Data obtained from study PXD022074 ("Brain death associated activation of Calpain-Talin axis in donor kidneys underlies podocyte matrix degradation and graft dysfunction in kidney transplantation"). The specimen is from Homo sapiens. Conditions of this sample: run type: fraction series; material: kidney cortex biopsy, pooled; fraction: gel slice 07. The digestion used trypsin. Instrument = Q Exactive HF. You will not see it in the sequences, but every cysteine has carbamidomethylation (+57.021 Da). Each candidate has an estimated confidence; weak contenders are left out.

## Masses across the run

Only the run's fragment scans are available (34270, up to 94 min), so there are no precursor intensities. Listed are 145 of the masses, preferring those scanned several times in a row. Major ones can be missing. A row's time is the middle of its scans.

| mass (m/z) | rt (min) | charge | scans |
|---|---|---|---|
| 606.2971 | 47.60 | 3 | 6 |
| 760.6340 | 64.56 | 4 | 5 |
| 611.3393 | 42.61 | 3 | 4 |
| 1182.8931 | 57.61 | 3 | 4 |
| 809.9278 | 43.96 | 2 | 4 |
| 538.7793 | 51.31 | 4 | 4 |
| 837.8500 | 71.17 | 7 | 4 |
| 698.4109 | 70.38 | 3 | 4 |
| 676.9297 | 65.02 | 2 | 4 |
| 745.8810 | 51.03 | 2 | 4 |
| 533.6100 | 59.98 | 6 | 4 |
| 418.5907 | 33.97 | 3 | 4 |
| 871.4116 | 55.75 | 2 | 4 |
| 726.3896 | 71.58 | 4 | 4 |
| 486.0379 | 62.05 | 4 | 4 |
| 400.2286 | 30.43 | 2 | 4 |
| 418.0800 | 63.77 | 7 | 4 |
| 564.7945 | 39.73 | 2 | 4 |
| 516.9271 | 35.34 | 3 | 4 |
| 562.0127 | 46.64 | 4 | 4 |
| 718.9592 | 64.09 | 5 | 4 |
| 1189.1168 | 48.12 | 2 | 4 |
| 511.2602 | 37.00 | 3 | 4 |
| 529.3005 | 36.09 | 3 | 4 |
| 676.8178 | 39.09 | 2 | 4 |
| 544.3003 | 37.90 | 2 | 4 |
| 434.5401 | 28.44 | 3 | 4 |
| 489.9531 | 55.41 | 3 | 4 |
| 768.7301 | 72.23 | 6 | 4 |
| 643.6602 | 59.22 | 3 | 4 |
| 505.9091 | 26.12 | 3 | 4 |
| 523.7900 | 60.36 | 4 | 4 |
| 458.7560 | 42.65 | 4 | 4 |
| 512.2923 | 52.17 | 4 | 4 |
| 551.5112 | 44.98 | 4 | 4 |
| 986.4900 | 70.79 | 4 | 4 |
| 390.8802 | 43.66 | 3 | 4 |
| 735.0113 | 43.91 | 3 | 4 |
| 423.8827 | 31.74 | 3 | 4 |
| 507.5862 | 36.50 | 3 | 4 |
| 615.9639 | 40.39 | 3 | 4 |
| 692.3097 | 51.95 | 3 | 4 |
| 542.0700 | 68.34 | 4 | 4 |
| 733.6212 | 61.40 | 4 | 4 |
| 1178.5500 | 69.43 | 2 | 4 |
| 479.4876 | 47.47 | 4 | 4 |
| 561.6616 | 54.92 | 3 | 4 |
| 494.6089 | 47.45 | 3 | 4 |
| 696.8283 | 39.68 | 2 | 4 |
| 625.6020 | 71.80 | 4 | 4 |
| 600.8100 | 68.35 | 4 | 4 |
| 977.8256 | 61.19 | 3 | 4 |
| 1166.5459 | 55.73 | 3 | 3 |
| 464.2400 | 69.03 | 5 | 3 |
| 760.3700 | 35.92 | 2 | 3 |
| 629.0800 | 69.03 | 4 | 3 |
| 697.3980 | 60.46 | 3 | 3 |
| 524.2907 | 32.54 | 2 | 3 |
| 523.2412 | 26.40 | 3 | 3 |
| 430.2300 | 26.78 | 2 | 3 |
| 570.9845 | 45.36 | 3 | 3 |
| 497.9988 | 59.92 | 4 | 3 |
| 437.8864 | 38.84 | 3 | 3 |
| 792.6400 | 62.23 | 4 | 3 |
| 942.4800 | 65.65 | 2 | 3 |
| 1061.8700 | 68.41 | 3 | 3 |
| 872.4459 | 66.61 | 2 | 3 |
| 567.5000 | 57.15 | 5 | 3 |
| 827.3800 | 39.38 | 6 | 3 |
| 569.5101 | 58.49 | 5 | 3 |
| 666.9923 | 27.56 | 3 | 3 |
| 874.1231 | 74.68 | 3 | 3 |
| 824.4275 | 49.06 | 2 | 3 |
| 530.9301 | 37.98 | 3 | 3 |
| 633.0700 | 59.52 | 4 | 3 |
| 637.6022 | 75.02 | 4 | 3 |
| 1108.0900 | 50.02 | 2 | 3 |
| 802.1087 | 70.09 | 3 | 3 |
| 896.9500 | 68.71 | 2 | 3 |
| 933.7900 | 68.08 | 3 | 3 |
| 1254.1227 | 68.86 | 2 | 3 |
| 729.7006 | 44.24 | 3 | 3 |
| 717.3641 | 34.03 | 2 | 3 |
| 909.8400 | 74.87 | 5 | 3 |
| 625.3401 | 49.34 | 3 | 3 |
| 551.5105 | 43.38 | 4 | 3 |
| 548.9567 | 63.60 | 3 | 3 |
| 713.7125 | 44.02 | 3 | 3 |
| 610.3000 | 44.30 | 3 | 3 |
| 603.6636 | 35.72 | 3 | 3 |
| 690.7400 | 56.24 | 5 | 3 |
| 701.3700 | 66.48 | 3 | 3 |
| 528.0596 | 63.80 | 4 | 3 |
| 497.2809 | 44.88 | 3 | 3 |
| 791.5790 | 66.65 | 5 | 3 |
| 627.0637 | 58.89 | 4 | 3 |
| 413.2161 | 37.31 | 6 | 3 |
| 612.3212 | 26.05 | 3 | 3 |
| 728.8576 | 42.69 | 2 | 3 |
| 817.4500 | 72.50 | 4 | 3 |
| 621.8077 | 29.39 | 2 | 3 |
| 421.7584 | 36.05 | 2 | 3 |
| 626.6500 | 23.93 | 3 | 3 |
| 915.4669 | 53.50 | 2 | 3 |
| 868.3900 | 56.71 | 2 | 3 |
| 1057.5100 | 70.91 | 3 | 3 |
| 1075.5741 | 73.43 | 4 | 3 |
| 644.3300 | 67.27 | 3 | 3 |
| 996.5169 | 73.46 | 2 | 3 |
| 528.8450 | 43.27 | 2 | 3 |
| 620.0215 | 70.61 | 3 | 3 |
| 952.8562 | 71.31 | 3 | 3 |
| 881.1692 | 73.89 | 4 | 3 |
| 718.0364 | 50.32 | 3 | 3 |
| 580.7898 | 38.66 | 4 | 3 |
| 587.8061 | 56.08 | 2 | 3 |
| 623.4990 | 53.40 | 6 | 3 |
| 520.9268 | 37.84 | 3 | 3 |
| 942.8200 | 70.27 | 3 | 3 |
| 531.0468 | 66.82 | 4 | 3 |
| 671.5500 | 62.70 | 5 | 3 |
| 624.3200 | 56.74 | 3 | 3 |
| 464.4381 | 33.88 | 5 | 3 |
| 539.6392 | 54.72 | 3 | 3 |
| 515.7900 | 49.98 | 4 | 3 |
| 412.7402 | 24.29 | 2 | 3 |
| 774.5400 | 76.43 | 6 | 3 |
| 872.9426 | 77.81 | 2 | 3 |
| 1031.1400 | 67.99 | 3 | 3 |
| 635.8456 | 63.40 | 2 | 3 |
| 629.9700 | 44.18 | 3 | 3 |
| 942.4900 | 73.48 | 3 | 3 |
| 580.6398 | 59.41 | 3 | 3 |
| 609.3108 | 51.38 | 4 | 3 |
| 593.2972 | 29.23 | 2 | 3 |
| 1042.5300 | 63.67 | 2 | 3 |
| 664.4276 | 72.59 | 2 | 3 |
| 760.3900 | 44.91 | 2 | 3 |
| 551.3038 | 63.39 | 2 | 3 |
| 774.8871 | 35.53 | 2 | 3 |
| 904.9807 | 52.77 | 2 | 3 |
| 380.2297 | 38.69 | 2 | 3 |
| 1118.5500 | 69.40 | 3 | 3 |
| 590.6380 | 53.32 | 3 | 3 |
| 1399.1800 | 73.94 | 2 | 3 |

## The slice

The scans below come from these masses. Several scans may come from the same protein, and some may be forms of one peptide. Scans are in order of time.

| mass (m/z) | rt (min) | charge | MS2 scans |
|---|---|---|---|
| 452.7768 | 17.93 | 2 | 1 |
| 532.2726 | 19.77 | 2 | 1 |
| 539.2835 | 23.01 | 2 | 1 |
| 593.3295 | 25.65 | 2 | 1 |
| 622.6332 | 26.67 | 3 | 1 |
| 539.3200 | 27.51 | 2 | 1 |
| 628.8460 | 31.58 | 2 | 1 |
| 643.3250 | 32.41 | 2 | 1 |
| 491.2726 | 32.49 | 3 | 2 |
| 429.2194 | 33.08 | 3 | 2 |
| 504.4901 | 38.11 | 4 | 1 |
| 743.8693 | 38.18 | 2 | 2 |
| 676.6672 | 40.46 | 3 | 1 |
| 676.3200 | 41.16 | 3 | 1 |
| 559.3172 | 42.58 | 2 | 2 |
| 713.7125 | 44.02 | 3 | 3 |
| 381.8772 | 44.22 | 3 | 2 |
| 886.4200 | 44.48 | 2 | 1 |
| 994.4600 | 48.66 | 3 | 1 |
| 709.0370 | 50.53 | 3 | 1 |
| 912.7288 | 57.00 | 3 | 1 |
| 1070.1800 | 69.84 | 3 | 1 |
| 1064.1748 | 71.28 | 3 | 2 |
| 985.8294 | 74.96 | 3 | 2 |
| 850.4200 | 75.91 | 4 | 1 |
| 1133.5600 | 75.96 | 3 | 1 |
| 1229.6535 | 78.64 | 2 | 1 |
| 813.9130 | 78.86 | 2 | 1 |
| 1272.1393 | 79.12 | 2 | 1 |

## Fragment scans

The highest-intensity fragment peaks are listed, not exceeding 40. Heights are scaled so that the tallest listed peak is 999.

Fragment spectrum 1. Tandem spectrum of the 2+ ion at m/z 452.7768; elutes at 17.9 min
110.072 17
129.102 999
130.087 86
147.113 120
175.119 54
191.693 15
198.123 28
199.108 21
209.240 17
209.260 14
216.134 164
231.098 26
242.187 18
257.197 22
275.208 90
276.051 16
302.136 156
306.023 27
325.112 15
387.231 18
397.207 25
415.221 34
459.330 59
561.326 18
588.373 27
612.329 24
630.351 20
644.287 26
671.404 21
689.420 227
Fragment matches:
ion	m/z
y1-H2O	129.10
y6	689.42
b2	216.13
int. TEA	302.14
y1	147.11
y2	275.21
y1-NH3	130.09
y4	459.33
int. TEAL	415.22
b2-H2O	198.12
y5	588.37
y2-H2O	257.20
b2-NH3	199.11
y6-H2O	671.40
b6	630.35
Candidates:
#1 SKTEALKK, 0.99
Source protein: Coatomer subunit beta (COPB1, P53618)

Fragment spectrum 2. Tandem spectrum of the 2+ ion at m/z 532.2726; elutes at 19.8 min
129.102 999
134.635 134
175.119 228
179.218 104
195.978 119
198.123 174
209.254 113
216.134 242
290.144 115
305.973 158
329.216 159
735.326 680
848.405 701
Fragment matches:
ion	m/z
y7	848.41
y6	735.33
b2	216.13
y1	175.12
b2-H2O	198.12
b3	329.22
y2	290.14
Candidates:
#1 SKLSQTEDR, 0.99
Source protein: Disks large homolog 1 (DLG1, Q12959)

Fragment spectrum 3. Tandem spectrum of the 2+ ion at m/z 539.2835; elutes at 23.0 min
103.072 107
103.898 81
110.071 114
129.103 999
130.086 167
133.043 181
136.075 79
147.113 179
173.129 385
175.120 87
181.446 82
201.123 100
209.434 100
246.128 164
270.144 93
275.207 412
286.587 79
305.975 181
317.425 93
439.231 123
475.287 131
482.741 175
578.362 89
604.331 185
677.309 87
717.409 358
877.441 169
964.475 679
Fragment matches:
ion	m/z
y1-H2O	129.10
y8	964.48
y2	275.21
a2	173.13
y6	717.41
y5	604.33
immonium C(cam)	133.04
y1	147.11
y8(2+)	482.74
y7	877.44
y1-NH3	130.09
y4	475.29
b2	201.12
Candidates:
#1 ISCLEAEKK, 0.99
Source protein: Exocyst complex component 1 (EXOC1, Q9NV70)

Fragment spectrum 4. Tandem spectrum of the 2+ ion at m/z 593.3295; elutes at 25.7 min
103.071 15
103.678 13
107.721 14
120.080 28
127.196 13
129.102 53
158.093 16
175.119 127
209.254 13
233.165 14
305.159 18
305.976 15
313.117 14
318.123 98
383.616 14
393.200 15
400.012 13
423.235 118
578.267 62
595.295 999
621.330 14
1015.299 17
Fragment matches: none
Candidates: unassigned

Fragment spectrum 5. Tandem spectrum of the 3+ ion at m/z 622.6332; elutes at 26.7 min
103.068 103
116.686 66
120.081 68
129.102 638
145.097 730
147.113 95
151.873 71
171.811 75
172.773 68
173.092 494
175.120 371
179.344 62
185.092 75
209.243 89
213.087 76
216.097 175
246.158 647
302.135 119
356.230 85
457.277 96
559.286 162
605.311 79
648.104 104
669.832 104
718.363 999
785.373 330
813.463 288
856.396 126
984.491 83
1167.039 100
Fragment matches:
ion	m/z
y13(2+)	718.36
a2	145.10
y2	246.16
b2	173.09
y1	175.12
y7	785.37
y5	559.29
b3	302.14
y12(2+)	669.83
Candidates:
#1 TAEEPPQEKAPEPTDAR, 0.99
Source protein: 17S U2 SnRNP complex component HTATSF1 (HTATSF1, O43719)

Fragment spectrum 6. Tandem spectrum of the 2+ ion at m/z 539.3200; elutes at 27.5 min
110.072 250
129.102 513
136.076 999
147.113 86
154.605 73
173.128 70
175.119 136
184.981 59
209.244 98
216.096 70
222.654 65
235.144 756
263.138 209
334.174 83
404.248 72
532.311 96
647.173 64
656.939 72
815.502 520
Fragment matches:
ion	m/z
immonium Y	136.08
a2	235.14
y7	815.50
y1-H2O	129.10
b2	263.14
y4	532.31
y1	147.11
b3	334.17
y3	404.25
Candidates:
#1 YVALVQEKK, 0.99
Source protein: Coatomer subunit beta (COPB1, P53618)

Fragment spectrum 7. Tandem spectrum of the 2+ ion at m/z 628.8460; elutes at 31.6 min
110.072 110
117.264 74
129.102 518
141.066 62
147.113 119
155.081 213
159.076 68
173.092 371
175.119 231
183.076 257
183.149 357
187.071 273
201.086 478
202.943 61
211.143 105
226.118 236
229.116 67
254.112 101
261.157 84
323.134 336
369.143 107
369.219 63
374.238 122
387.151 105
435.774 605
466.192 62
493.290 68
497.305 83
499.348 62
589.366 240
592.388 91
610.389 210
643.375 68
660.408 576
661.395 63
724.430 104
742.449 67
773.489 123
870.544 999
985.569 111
Fragment matches:
ion	m/z
y8	870.54
y8(2+)	435.77
y6	660.41
y1-H2O	129.10
b2	201.09
a2	173.09
int. PL-CO	183.15
int. AD	187.07
b2-H2O	183.08
y5	589.37
int. PLASKL	610.39
y7	773.49
y3	374.24
y1	147.11
y9	985.57
b4-H2O	369.14
b4	387.15
int. PL	211.14
b3-H2O	254.11
y2	261.16
int. PLASK	497.31
y9(2+)	493.29
int. AS	159.08
y6-NH3	643.38
b5-H2O	466.19
int. AS-H2O	141.07
Candidates:
#1 EAADPLASKLNK, 0.99
Source protein: Coatomer subunit beta (COPB1, P53618)

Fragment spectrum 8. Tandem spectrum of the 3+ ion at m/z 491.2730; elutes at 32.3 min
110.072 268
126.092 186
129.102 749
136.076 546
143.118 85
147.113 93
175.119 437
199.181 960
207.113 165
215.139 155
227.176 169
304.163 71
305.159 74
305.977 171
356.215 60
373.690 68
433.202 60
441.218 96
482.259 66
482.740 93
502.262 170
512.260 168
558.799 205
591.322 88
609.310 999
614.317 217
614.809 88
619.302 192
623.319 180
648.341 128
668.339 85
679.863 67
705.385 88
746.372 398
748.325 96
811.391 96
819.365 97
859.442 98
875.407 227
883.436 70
Fragment matches:
ion	m/z
y5	609.31
a2	199.18
y1	175.12
y6	746.37
immonium H	110.07
y7	875.41
y10-H2O(2+)	614.32
y9(2+)	558.80
y10(2+)	623.32
y8(2+)	502.26
b2	227.18
y4	512.26
y3	441.22
y10-NH3(2+)	614.81
y5(2+)	305.16
y2	304.16
y6(2+)	373.69
y11(2+)	679.86
b3	356.22
Candidates:
#1 LIELKEHPAHER, 0.99
Source protein: Coatomer subunit beta (COPB1, P53618)

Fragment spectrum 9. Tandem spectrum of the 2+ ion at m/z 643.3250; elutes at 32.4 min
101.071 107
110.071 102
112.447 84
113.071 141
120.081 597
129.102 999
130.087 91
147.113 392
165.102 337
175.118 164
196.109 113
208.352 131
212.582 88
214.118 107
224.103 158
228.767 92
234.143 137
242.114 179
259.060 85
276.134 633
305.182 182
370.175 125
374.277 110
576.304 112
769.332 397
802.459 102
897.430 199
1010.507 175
Fragment matches:
ion	m/z
y1-H2O	129.10
b2	276.13
immonium F	120.08
y7	769.33
y1	147.11
y8	897.43
y3	305.18
y9	1010.51
y2	234.14
immonium Q	101.07
y1-NH3	130.09
Candidates:
#1 FQLKGEYDASK, 0.99
Source protein: 17S U2 SnRNP complex component HTATSF1 (HTATSF1, O43719)

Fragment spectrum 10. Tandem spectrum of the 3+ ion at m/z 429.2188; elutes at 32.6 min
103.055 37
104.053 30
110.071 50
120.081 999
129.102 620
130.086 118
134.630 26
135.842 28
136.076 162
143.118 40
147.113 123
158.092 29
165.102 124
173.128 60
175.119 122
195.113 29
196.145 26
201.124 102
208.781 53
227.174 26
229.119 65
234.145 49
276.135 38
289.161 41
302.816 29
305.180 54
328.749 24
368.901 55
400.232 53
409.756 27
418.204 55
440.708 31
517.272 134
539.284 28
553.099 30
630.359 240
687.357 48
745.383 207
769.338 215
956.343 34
Same neutral mass as scan 9, at another charge and at about the same time. Recurring here: scan 9's b2, y1, y2, y3 and y7.
Fragment matches:
ion	m/z
immonium F	120.08
y1-H2O	129.10
y7	769.34
immonium Y	136.08
y1	147.11
y1-NH3	130.09
y3	305.18
y2	234.15
b2	276.14
y8-NH3(2+)	440.71
Candidates:
#1 FQLKGEYDASK, 0.99
Source protein: 17S U2 SnRNP complex component HTATSF1 (HTATSF1, O43719)
Probably mixed in: IDIVENR (2+, m/z 429.74): y1 175.12, b2 229.12, y2 289.16, y3 418.20, y4 517.27, y5 630.36, y6 745.38

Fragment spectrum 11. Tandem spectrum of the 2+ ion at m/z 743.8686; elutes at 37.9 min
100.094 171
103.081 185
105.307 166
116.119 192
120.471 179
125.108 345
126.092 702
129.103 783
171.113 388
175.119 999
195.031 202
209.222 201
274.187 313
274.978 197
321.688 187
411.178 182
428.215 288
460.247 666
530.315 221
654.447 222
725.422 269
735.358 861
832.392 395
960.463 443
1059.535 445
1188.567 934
Fragment matches: none
Candidates: unassigned

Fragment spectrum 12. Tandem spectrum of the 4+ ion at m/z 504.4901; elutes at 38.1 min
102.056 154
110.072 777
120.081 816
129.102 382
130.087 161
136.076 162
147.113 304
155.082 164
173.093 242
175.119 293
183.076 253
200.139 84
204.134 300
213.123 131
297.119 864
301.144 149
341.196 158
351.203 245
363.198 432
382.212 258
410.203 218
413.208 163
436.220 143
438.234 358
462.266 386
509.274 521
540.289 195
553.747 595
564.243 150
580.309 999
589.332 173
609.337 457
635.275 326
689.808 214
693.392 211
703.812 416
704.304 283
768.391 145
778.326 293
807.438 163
Fragment matches:
ion	m/z
immonium F	120.08
immonium H	110.07
b9(2+)	553.75
y5	609.34
y3	363.20
b11(2+)	703.81
y4	462.27
b10(2+)	635.28
y1	175.12
b6	778.33
y10(3+)	413.21
immonium Y	136.08
immonium E	102.06
b4	564.24
Candidates:
#1 RDYEVDGRDYHFVTSR, 0.99
Source protein: Disks large homolog 1 (DLG1, Q12959)

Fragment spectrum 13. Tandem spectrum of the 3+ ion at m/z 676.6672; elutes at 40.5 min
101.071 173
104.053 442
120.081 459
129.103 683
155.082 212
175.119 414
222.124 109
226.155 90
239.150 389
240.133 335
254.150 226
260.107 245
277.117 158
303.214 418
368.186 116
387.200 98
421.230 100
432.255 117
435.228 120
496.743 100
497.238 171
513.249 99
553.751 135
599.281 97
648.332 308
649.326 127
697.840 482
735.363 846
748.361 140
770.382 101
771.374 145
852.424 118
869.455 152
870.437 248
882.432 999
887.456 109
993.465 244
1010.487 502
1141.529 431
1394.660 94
Fragment matches:
ion	m/z
y7	882.43
y6	735.36
y8	1010.49
y12(2+)	697.84
b2-H2O(2+)	120.08
immonium M	104.05
y9	1141.53
y2	303.21
y1	175.12
b2-H2O	239.15
b2-NH3	240.13
y5	648.33
b8-NH3	870.44
int. MQ	260.11
y8-NH3	993.47
int. PGV	254.15
int. PG	155.08
a1	101.07
y8-NH3(2+)	497.24
int. FE	277.12
b8-H2O	869.46
b7-NH3	771.37
y13(2+)	748.36
b8-H2O(2+)	435.23
y3	432.26
y6(2+)	368.19
b8	887.46
b7-H2O	770.38
y8-H2O(2+)	496.74
int. PGVMQ	513.25
b3-NH3	387.20
y12	1394.66
Candidates:
#1 QKFETPGVMQFSSEEKR, 0.99
Source protein: 2-oxoglutarate dehydrogenase-like, mitochondrial (OGDHL, Q9ULD0)

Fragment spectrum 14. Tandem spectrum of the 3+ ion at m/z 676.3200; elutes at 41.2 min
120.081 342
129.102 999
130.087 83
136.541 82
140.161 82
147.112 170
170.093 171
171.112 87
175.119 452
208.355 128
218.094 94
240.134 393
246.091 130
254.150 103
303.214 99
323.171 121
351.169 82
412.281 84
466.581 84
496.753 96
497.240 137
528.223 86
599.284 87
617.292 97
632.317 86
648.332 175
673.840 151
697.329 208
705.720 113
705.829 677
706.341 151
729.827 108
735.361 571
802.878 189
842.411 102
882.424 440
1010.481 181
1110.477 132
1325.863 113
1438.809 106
Against scan 13, the neutral mass is about 1.04 Da lighter. Recurring here: scan 13's y1, y2, y5, y6, y7 and y8.
Fragment matches:
ion	m/z
y12(2+)	705.83
y6	735.36
y1	175.12
y7	882.42
b2	240.13
immonium F	120.08
y8	1010.48
y5	648.33
y12-CH4SO(2+)	673.84
y8-NH3(2+)	497.24
int. PGV	254.15
y2	303.21
b5	617.29
b5-H2O	599.28
Candidates:
#1 (pyro)-QKFETPGVM(ox)QFSSEEKR, 0.99
Source protein: 2-oxoglutarate dehydrogenase-like, mitochondrial (OGDHL, Q9ULD0)

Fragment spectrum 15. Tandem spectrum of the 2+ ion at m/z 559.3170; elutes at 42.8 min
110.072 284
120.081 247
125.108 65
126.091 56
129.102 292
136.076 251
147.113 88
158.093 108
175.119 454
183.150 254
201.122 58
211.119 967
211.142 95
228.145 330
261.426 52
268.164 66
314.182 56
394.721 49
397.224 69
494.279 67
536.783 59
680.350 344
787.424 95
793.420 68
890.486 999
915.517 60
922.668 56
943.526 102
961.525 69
Fragment matches:
ion	m/z
y7	890.49
b2-NH3	211.12
y1	175.12
y5	680.35
b2	228.15
int. PI-CO	183.15
immonium Y	136.08
y1-NH3	158.09
b6	787.42
int. PI	211.14
y6(2+)	397.22
y3-NH3	314.18
Candidates:
#1 ARPIWYVGR, 0.99
Source protein: 2-oxoglutarate dehydrogenase-like, mitochondrial (OGDHL, Q9ULD0)

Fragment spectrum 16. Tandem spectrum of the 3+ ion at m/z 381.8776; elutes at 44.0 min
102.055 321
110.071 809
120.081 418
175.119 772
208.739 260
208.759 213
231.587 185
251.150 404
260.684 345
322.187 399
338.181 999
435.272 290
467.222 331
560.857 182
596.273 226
Fragment matches:
ion	m/z
y2	338.18
immonium H	110.07
y1	175.12
int. LH	251.15
b3	322.19
y3	467.22
immonium E	102.06
b4	435.27
Candidates:
#1 ALHLLEEYR, 0.99
Source protein: Disks large homolog 1 (DLG1, Q12959)

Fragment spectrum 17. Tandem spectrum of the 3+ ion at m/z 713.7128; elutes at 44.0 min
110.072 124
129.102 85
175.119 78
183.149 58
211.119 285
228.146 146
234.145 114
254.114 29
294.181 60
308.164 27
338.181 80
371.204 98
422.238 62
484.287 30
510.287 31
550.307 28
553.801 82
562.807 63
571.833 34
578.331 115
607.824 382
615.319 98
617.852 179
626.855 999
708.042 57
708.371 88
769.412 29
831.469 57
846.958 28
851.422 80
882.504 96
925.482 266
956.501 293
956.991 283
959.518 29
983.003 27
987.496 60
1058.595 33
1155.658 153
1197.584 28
Fragment matches:
ion	m/z
b10(2+)	607.82
y18(2+)	956.50
b2-NH3	211.12
y10	925.48
b2	228.15
y6	615.32
precursor-NH3(3+)+i	708.37
y16(2+)	851.42
y1	175.12
precursor-NH3(3+)	708.04
b6-H2O	769.41
b16(2+)	846.96
b9(2+)	550.31
b19(2+)	983.00
y6(2+)	308.16
Candidates:
#1 ARPIWYVGRDPAAAPATGNR, 0.90
Source protein: 2-oxoglutarate dehydrogenase-like, mitochondrial (OGDHL, Q9ULD0)

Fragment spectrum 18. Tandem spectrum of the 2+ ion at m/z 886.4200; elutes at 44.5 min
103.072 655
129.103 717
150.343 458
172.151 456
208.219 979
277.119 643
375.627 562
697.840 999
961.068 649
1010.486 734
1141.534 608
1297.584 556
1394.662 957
Relative to scan 13, the neutral mass is about 256.15 Da lighter. The peaks in common include scan 13's y8, y9, y12 and y12(2+).
Fragment matches:
ion	m/z
y12(2+)	697.84
y12	1394.66
y8	1010.49
b2	277.12
y9	1141.53
Candidates:
#1 FETPGVMQFSSEEKR, 0.90
Source protein: 2-oxoglutarate dehydrogenase-like, mitochondrial (OGDHL, Q9ULD0)

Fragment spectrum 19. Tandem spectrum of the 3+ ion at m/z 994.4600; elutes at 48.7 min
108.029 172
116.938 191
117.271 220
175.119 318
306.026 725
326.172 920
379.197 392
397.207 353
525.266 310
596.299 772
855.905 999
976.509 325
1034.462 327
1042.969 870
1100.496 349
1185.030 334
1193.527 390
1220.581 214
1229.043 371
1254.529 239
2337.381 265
Fragment matches:
ion	m/z
y13(2+)	855.91
b3	326.17
y17(2+)	1042.97
b6	596.30
b4-H2O	379.20
y19(2+)	1193.53
y20(2+)	1229.04
b4	397.21
y18(2+)	1100.50
y19-NH3(2+)	1185.03
y17-NH3(2+)	1034.46
y1	175.12
b5	525.27
b12-NH3	1254.53
Candidates:
#1 (pyro)-QITAQAWDGTTDYQVEETSREREER, 0.90
Source protein: 17S U2 SnRNP complex component HTATSF1 (HTATSF1, O43719)

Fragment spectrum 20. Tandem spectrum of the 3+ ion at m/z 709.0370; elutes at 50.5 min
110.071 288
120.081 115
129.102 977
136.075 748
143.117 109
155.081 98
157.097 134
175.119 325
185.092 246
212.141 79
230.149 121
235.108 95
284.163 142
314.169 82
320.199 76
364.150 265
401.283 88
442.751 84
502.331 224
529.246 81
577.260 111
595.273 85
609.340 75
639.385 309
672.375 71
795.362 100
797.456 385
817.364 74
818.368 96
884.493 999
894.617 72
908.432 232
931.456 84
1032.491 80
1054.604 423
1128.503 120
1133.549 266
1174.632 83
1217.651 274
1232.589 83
Fragment matches:
ion	m/z
y8	884.49
immonium Y	136.08
y10	1054.60
y7	797.46
y1	175.12
y5	639.39
immonium H	110.07
y11	1217.65
int. YAE	364.15
b8	908.43
y4	502.33
int. TK	230.15
b10	1128.50
b5-H2O	577.26
b7	795.36
int. YA	235.11
y3	401.28
b5	595.27
y8(2+)	442.75
int. AEI	314.17
int. TK-H2O	212.14
y5(2+)	320.20
y11(2+)	609.34
Candidates:
#1 DSTKYAEIYGISSAHTLLR, 0.99
Source protein: Alpha-aminoadipic semialdehyde synthase, mitochondrial (AASS, Q9UDR5)

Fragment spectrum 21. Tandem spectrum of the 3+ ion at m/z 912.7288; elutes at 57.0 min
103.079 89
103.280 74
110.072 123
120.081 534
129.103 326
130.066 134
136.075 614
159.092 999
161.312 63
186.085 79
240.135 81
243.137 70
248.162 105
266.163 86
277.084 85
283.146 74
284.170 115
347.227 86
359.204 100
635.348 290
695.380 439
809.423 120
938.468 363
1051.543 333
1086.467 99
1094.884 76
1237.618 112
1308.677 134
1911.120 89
Fragment matches:
ion	m/z
immonium W	159.09
immonium Y	136.08
immonium F	120.08
y6	695.38
y8	938.47
y9	1051.54
y1-H2O	129.10
y11	1308.68
immonium H	110.07
y7	809.42
y2	284.17
y10	1237.62
int. M(ox)E	277.08
Candidates:
#1 GGGGSSYM(ox)EEM(ox)YFAWLENPQSVHK, 0.90
Source protein: 2-oxoglutarate dehydrogenase-like, mitochondrial (OGDHL, Q9ULD0)

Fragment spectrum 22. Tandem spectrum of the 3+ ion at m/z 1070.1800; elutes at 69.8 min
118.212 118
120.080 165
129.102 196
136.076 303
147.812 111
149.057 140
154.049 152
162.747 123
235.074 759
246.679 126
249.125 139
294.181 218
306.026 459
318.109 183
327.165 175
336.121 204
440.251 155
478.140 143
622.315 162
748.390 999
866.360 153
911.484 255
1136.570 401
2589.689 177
Fragment matches:
ion	m/z
y6	748.39
b2	235.07
y21(2+)	1136.57
y2	294.18
b3	336.12
y1-H2O	129.10
b3-H2O	318.11
int. PATG	327.17
immonium F	120.08
int. PATGI	440.25
b4-H2O	478.14
Candidates:
#1 SM(ox)TCPATGIPEDMLTHIGSVASSVPLEDFK with an M+2 precursor, 0.60
Source protein: 2-oxoglutarate dehydrogenase-like, mitochondrial (OGDHL, Q9ULD0), if the peptide is right

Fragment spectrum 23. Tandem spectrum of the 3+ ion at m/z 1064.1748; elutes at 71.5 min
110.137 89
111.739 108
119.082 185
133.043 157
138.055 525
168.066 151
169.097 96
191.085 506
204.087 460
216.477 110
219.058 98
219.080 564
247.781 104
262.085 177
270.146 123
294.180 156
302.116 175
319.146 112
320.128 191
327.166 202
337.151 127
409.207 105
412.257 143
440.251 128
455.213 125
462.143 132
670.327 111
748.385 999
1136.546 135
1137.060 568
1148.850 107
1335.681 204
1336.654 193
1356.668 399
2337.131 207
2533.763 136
Fragment matches:
ion	m/z
y6	748.39
b2	219.08
a2	191.09
y13	1335.68
int. PATG	327.17
b3	320.13
b3-H2O	302.12
immonium C(cam)	133.04
y2	294.18
y21(2+)	1136.55
b4-H2O	462.14
int. PATGI	440.25
int. IPED	455.21
int. PAT	270.15
y3	409.21
Candidates:
#1 SMTCPATGIPEDMLTHIGSVASSVPLEDFK, 0.60
Source protein: 2-oxoglutarate dehydrogenase-like, mitochondrial (OGDHL, Q9ULD0), if the peptide is right

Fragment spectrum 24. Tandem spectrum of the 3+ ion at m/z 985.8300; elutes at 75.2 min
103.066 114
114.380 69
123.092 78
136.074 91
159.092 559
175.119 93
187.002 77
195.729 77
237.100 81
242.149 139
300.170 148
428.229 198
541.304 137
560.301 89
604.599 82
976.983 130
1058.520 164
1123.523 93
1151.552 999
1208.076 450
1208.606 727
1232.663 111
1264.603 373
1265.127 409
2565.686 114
Fragment matches:
ion	m/z
y19(2+)	1151.55
immonium W	159.09
y20(2+)	1208.08
y21(2+)	1264.60
b4	428.23
y17(2+)	1058.52
int. LW	300.17
b3	242.15
b5	541.30
y16(2+)	976.98
y10	1232.66
y1	175.12
immonium Y	136.07
y9(2+)	560.30
Candidates:
#1 GALWILGEYCSTKEDIQSVMTEIRR, 0.90
Source protein: Coatomer subunit beta (COPB1, P53618)

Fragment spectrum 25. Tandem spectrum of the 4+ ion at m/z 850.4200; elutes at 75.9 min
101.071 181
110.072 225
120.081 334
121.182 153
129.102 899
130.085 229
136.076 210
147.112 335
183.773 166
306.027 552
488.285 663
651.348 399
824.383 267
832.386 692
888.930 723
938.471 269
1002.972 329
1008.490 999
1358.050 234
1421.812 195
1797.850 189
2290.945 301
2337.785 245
Fragment matches:
ion	m/z
y8	1008.49
y1-H2O	129.10
b15(2+)	888.93
b14(2+)	832.39
y4	488.29
y5	651.35
y1	147.11
immonium F	120.08
b16(2+)	938.47
y1-NH3	130.09
immonium H	110.07
immonium Y	136.08
immonium Q	101.07
Candidates:
#1 AMKLEQEFTEHFTAIVQGDTLEDIYNQVK with an M+1 precursor, 0.75
#2 AMKLEQEFTEHFTAIVQ(deam)GDTLEDIYNQVK, 0.10
The extra dalton could be deamidation or an isotope peak.
Source protein: Disks large homolog 1 (DLG1, Q12959)

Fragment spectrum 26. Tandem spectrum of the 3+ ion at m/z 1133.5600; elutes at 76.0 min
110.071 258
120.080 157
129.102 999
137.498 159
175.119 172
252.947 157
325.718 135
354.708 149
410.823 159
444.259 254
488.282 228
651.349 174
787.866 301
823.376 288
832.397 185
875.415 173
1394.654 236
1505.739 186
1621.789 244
Fragment matches:
ion	m/z
y1-H2O	129.10
b13-H2O(2+)	787.87
b14-H2O(2+)	823.38
immonium H	110.07
b4	444.26
y14	1621.79
y12	1394.65
y4	488.28
y13-NH3	1505.74
b14(2+)	832.40
y5	651.35
immonium F	120.08
Candidates:
#1 AMKLEQEFTEHFTAIVQGDTLEDIYNQVK with an M+1 precursor, 0.55
Source protein: Disks large homolog 1 (DLG1, Q12959), if the peptide is right

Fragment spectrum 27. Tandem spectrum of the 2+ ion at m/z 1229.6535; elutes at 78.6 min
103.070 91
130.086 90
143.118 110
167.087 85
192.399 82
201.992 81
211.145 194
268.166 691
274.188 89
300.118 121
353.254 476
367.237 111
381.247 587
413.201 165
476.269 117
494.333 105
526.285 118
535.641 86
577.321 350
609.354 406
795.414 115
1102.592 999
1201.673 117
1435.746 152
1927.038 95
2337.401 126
Fragment matches:
ion	m/z
y10	1102.59
b3	268.17
b4	381.25
a4	353.25
b6	609.35
y5	577.32
b2	211.15
int. PSDL	413.20
y13	1435.75
int. PSD	300.12
int. PSDLI	526.29
y4	476.27
y11	1201.67
b8	795.41
b5	494.33
y1-NH3	130.09
Candidates:
#1 PLGILDADLDSFVPSDLITTIDK, 0.99
Source protein: 2-oxoglutarate dehydrogenase-like, mitochondrial (OGDHL, Q9ULD0)

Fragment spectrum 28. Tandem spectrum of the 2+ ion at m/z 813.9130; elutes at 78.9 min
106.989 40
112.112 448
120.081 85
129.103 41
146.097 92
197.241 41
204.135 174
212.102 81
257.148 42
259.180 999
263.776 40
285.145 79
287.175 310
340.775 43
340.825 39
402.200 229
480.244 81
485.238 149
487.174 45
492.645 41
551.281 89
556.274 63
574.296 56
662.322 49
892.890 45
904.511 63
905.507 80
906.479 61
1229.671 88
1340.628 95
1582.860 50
Fragment matches:
ion	m/z
a2	259.18
b2	287.18
b3	402.20
y2	204.14
b4-H2O	485.24
y12	1340.63
a1	146.10
y5	551.28
immonium F	120.08
y4	480.24
b5-H2O	556.27
y8	906.48
b5	574.30
y6-NH3	662.32
y1-H2O	129.10
Candidates:
#1 (+26)-FLDTAFNLQAFEGK, 0.85
Source protein: 2-oxoglutarate dehydrogenase-like, mitochondrial (OGDHL, Q9ULD0)

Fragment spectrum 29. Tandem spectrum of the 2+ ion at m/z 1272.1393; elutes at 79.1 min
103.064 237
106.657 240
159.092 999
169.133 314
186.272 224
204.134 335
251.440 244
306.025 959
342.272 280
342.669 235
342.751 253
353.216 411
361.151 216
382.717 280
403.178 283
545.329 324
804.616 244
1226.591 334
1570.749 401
Fragment matches:
ion	m/z
immonium W	159.09
int. PVGV	353.22
y14	1570.75
y2	204.13
y11	1226.59
y5	545.33
b3-H2O	403.18
int. SWS	361.15
Candidates:
#1 FSWSPVGVLMNVMQSATYLLDGK, 0.60
Source protein: Alpha-aminoadipic semialdehyde synthase, mitochondrial (AASS, Q9UDR5), if the peptide is right

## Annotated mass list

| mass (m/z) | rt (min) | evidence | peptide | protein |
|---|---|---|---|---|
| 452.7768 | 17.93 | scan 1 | SKTEALKK | COPB1 |
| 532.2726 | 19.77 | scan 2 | SKLSQTEDR | DLG1 |
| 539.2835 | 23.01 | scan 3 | ISCLEAEKK | EXOC1 |
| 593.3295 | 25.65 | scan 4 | unknown | - |
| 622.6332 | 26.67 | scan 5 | TAEEPPQEKAPEPTDAR | HTATSF1 |
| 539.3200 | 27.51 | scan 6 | YVALVQEKK | COPB1 |
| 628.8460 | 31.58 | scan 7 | EAADPLASKLNK | COPB1 |
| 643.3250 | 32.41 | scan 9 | FQLKGEYDASK | HTATSF1 |
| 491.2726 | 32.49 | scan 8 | LIELKEHPAHER | COPB1 |
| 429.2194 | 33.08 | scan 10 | FQLKGEYDASK | HTATSF1 |
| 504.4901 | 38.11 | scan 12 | RDYEVDGRDYHFVTSR | DLG1 |
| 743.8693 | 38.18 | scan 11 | unknown | - |
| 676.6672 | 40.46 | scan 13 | QKFETPGVMQFSSEEKR | OGDHL |
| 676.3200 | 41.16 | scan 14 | (pyro)-QKFETPGVM(ox)QFSSEEKR | OGDHL |
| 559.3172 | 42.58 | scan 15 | ARPIWYVGR | OGDHL |
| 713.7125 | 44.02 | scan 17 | ARPIWYVGRDPAAAPATGNR | OGDHL |
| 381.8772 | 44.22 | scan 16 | ALHLLEEYR | DLG1 |
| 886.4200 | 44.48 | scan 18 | FETPGVMQFSSEEKR | OGDHL |
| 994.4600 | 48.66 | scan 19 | (pyro)-QITAQAWDGTTDYQVEETSREREER | HTATSF1 |
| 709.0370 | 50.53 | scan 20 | DSTKYAEIYGISSAHTLLR | AASS |
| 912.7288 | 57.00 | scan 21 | GGGGSSYM(ox)EEM(ox)YFAWLENPQSVHK | OGDHL |
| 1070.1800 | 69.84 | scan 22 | SM(ox)TCPATGIPEDMLTHIGSVASSVPLEDFK with an M+2 precursor (uncertain) | OGDHL, if the peptide is right |
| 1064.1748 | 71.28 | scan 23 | SMTCPATGIPEDMLTHIGSVASSVPLEDFK (uncertain) | OGDHL, if the peptide is right |
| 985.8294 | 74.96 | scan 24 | GALWILGEYCSTKEDIQSVMTEIRR | COPB1 |
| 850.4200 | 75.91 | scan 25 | AMKLEQEFTEHFTAIVQGDTLEDIYNQVK with an M+1 precursor (uncertain) | DLG1 |
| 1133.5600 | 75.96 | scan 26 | AMKLEQEFTEHFTAIVQGDTLEDIYNQVK with an M+1 precursor (uncertain) | DLG1, if the peptide is right |
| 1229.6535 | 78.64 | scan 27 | PLGILDADLDSFVPSDLITTIDK | OGDHL |
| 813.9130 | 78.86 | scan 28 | (+26)-FLDTAFNLQAFEGK | OGDHL |
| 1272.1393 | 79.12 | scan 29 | FSWSPVGVLMNVMQSATYLLDGK (uncertain) | AASS, if the peptide is right |

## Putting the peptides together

- Scans 1, 6, 7, 8 and 24: 5 peptides of Coatomer subunit beta (COPB1, P53618). These scans cover residues 37-44, 305-316, 457-481, 568-576 and 704-715 of its 953 residues.
- Scans 2, 12, 16 and 25: 4 peptides of Disks large homolog 1 (DLG1, Q12959). These scans cover residues 11-28, 751-766 and 857-885 of its 904 residues. Scan 26 may belong here too.
- Scans 5, 9, 10 and 19: 3 peptides of 17S U2 SnRNP complex component HTATSF1 (HTATSF1, O43719). These scans cover residues 96-112, 218-228 and 341-365 of its 755 residues.
- Scans 13, 14, 15, 17, 18, 21, 27 and 28: 7 peptides of 2-oxoglutarate dehydrogenase-like, mitochondrial (OGDHL, Q9ULD0). These scans cover residues 45-68, 136-158, 223-239, 966-985 and 995-1008 of its 1010 residues. Scans 22 and 23 may belong here too.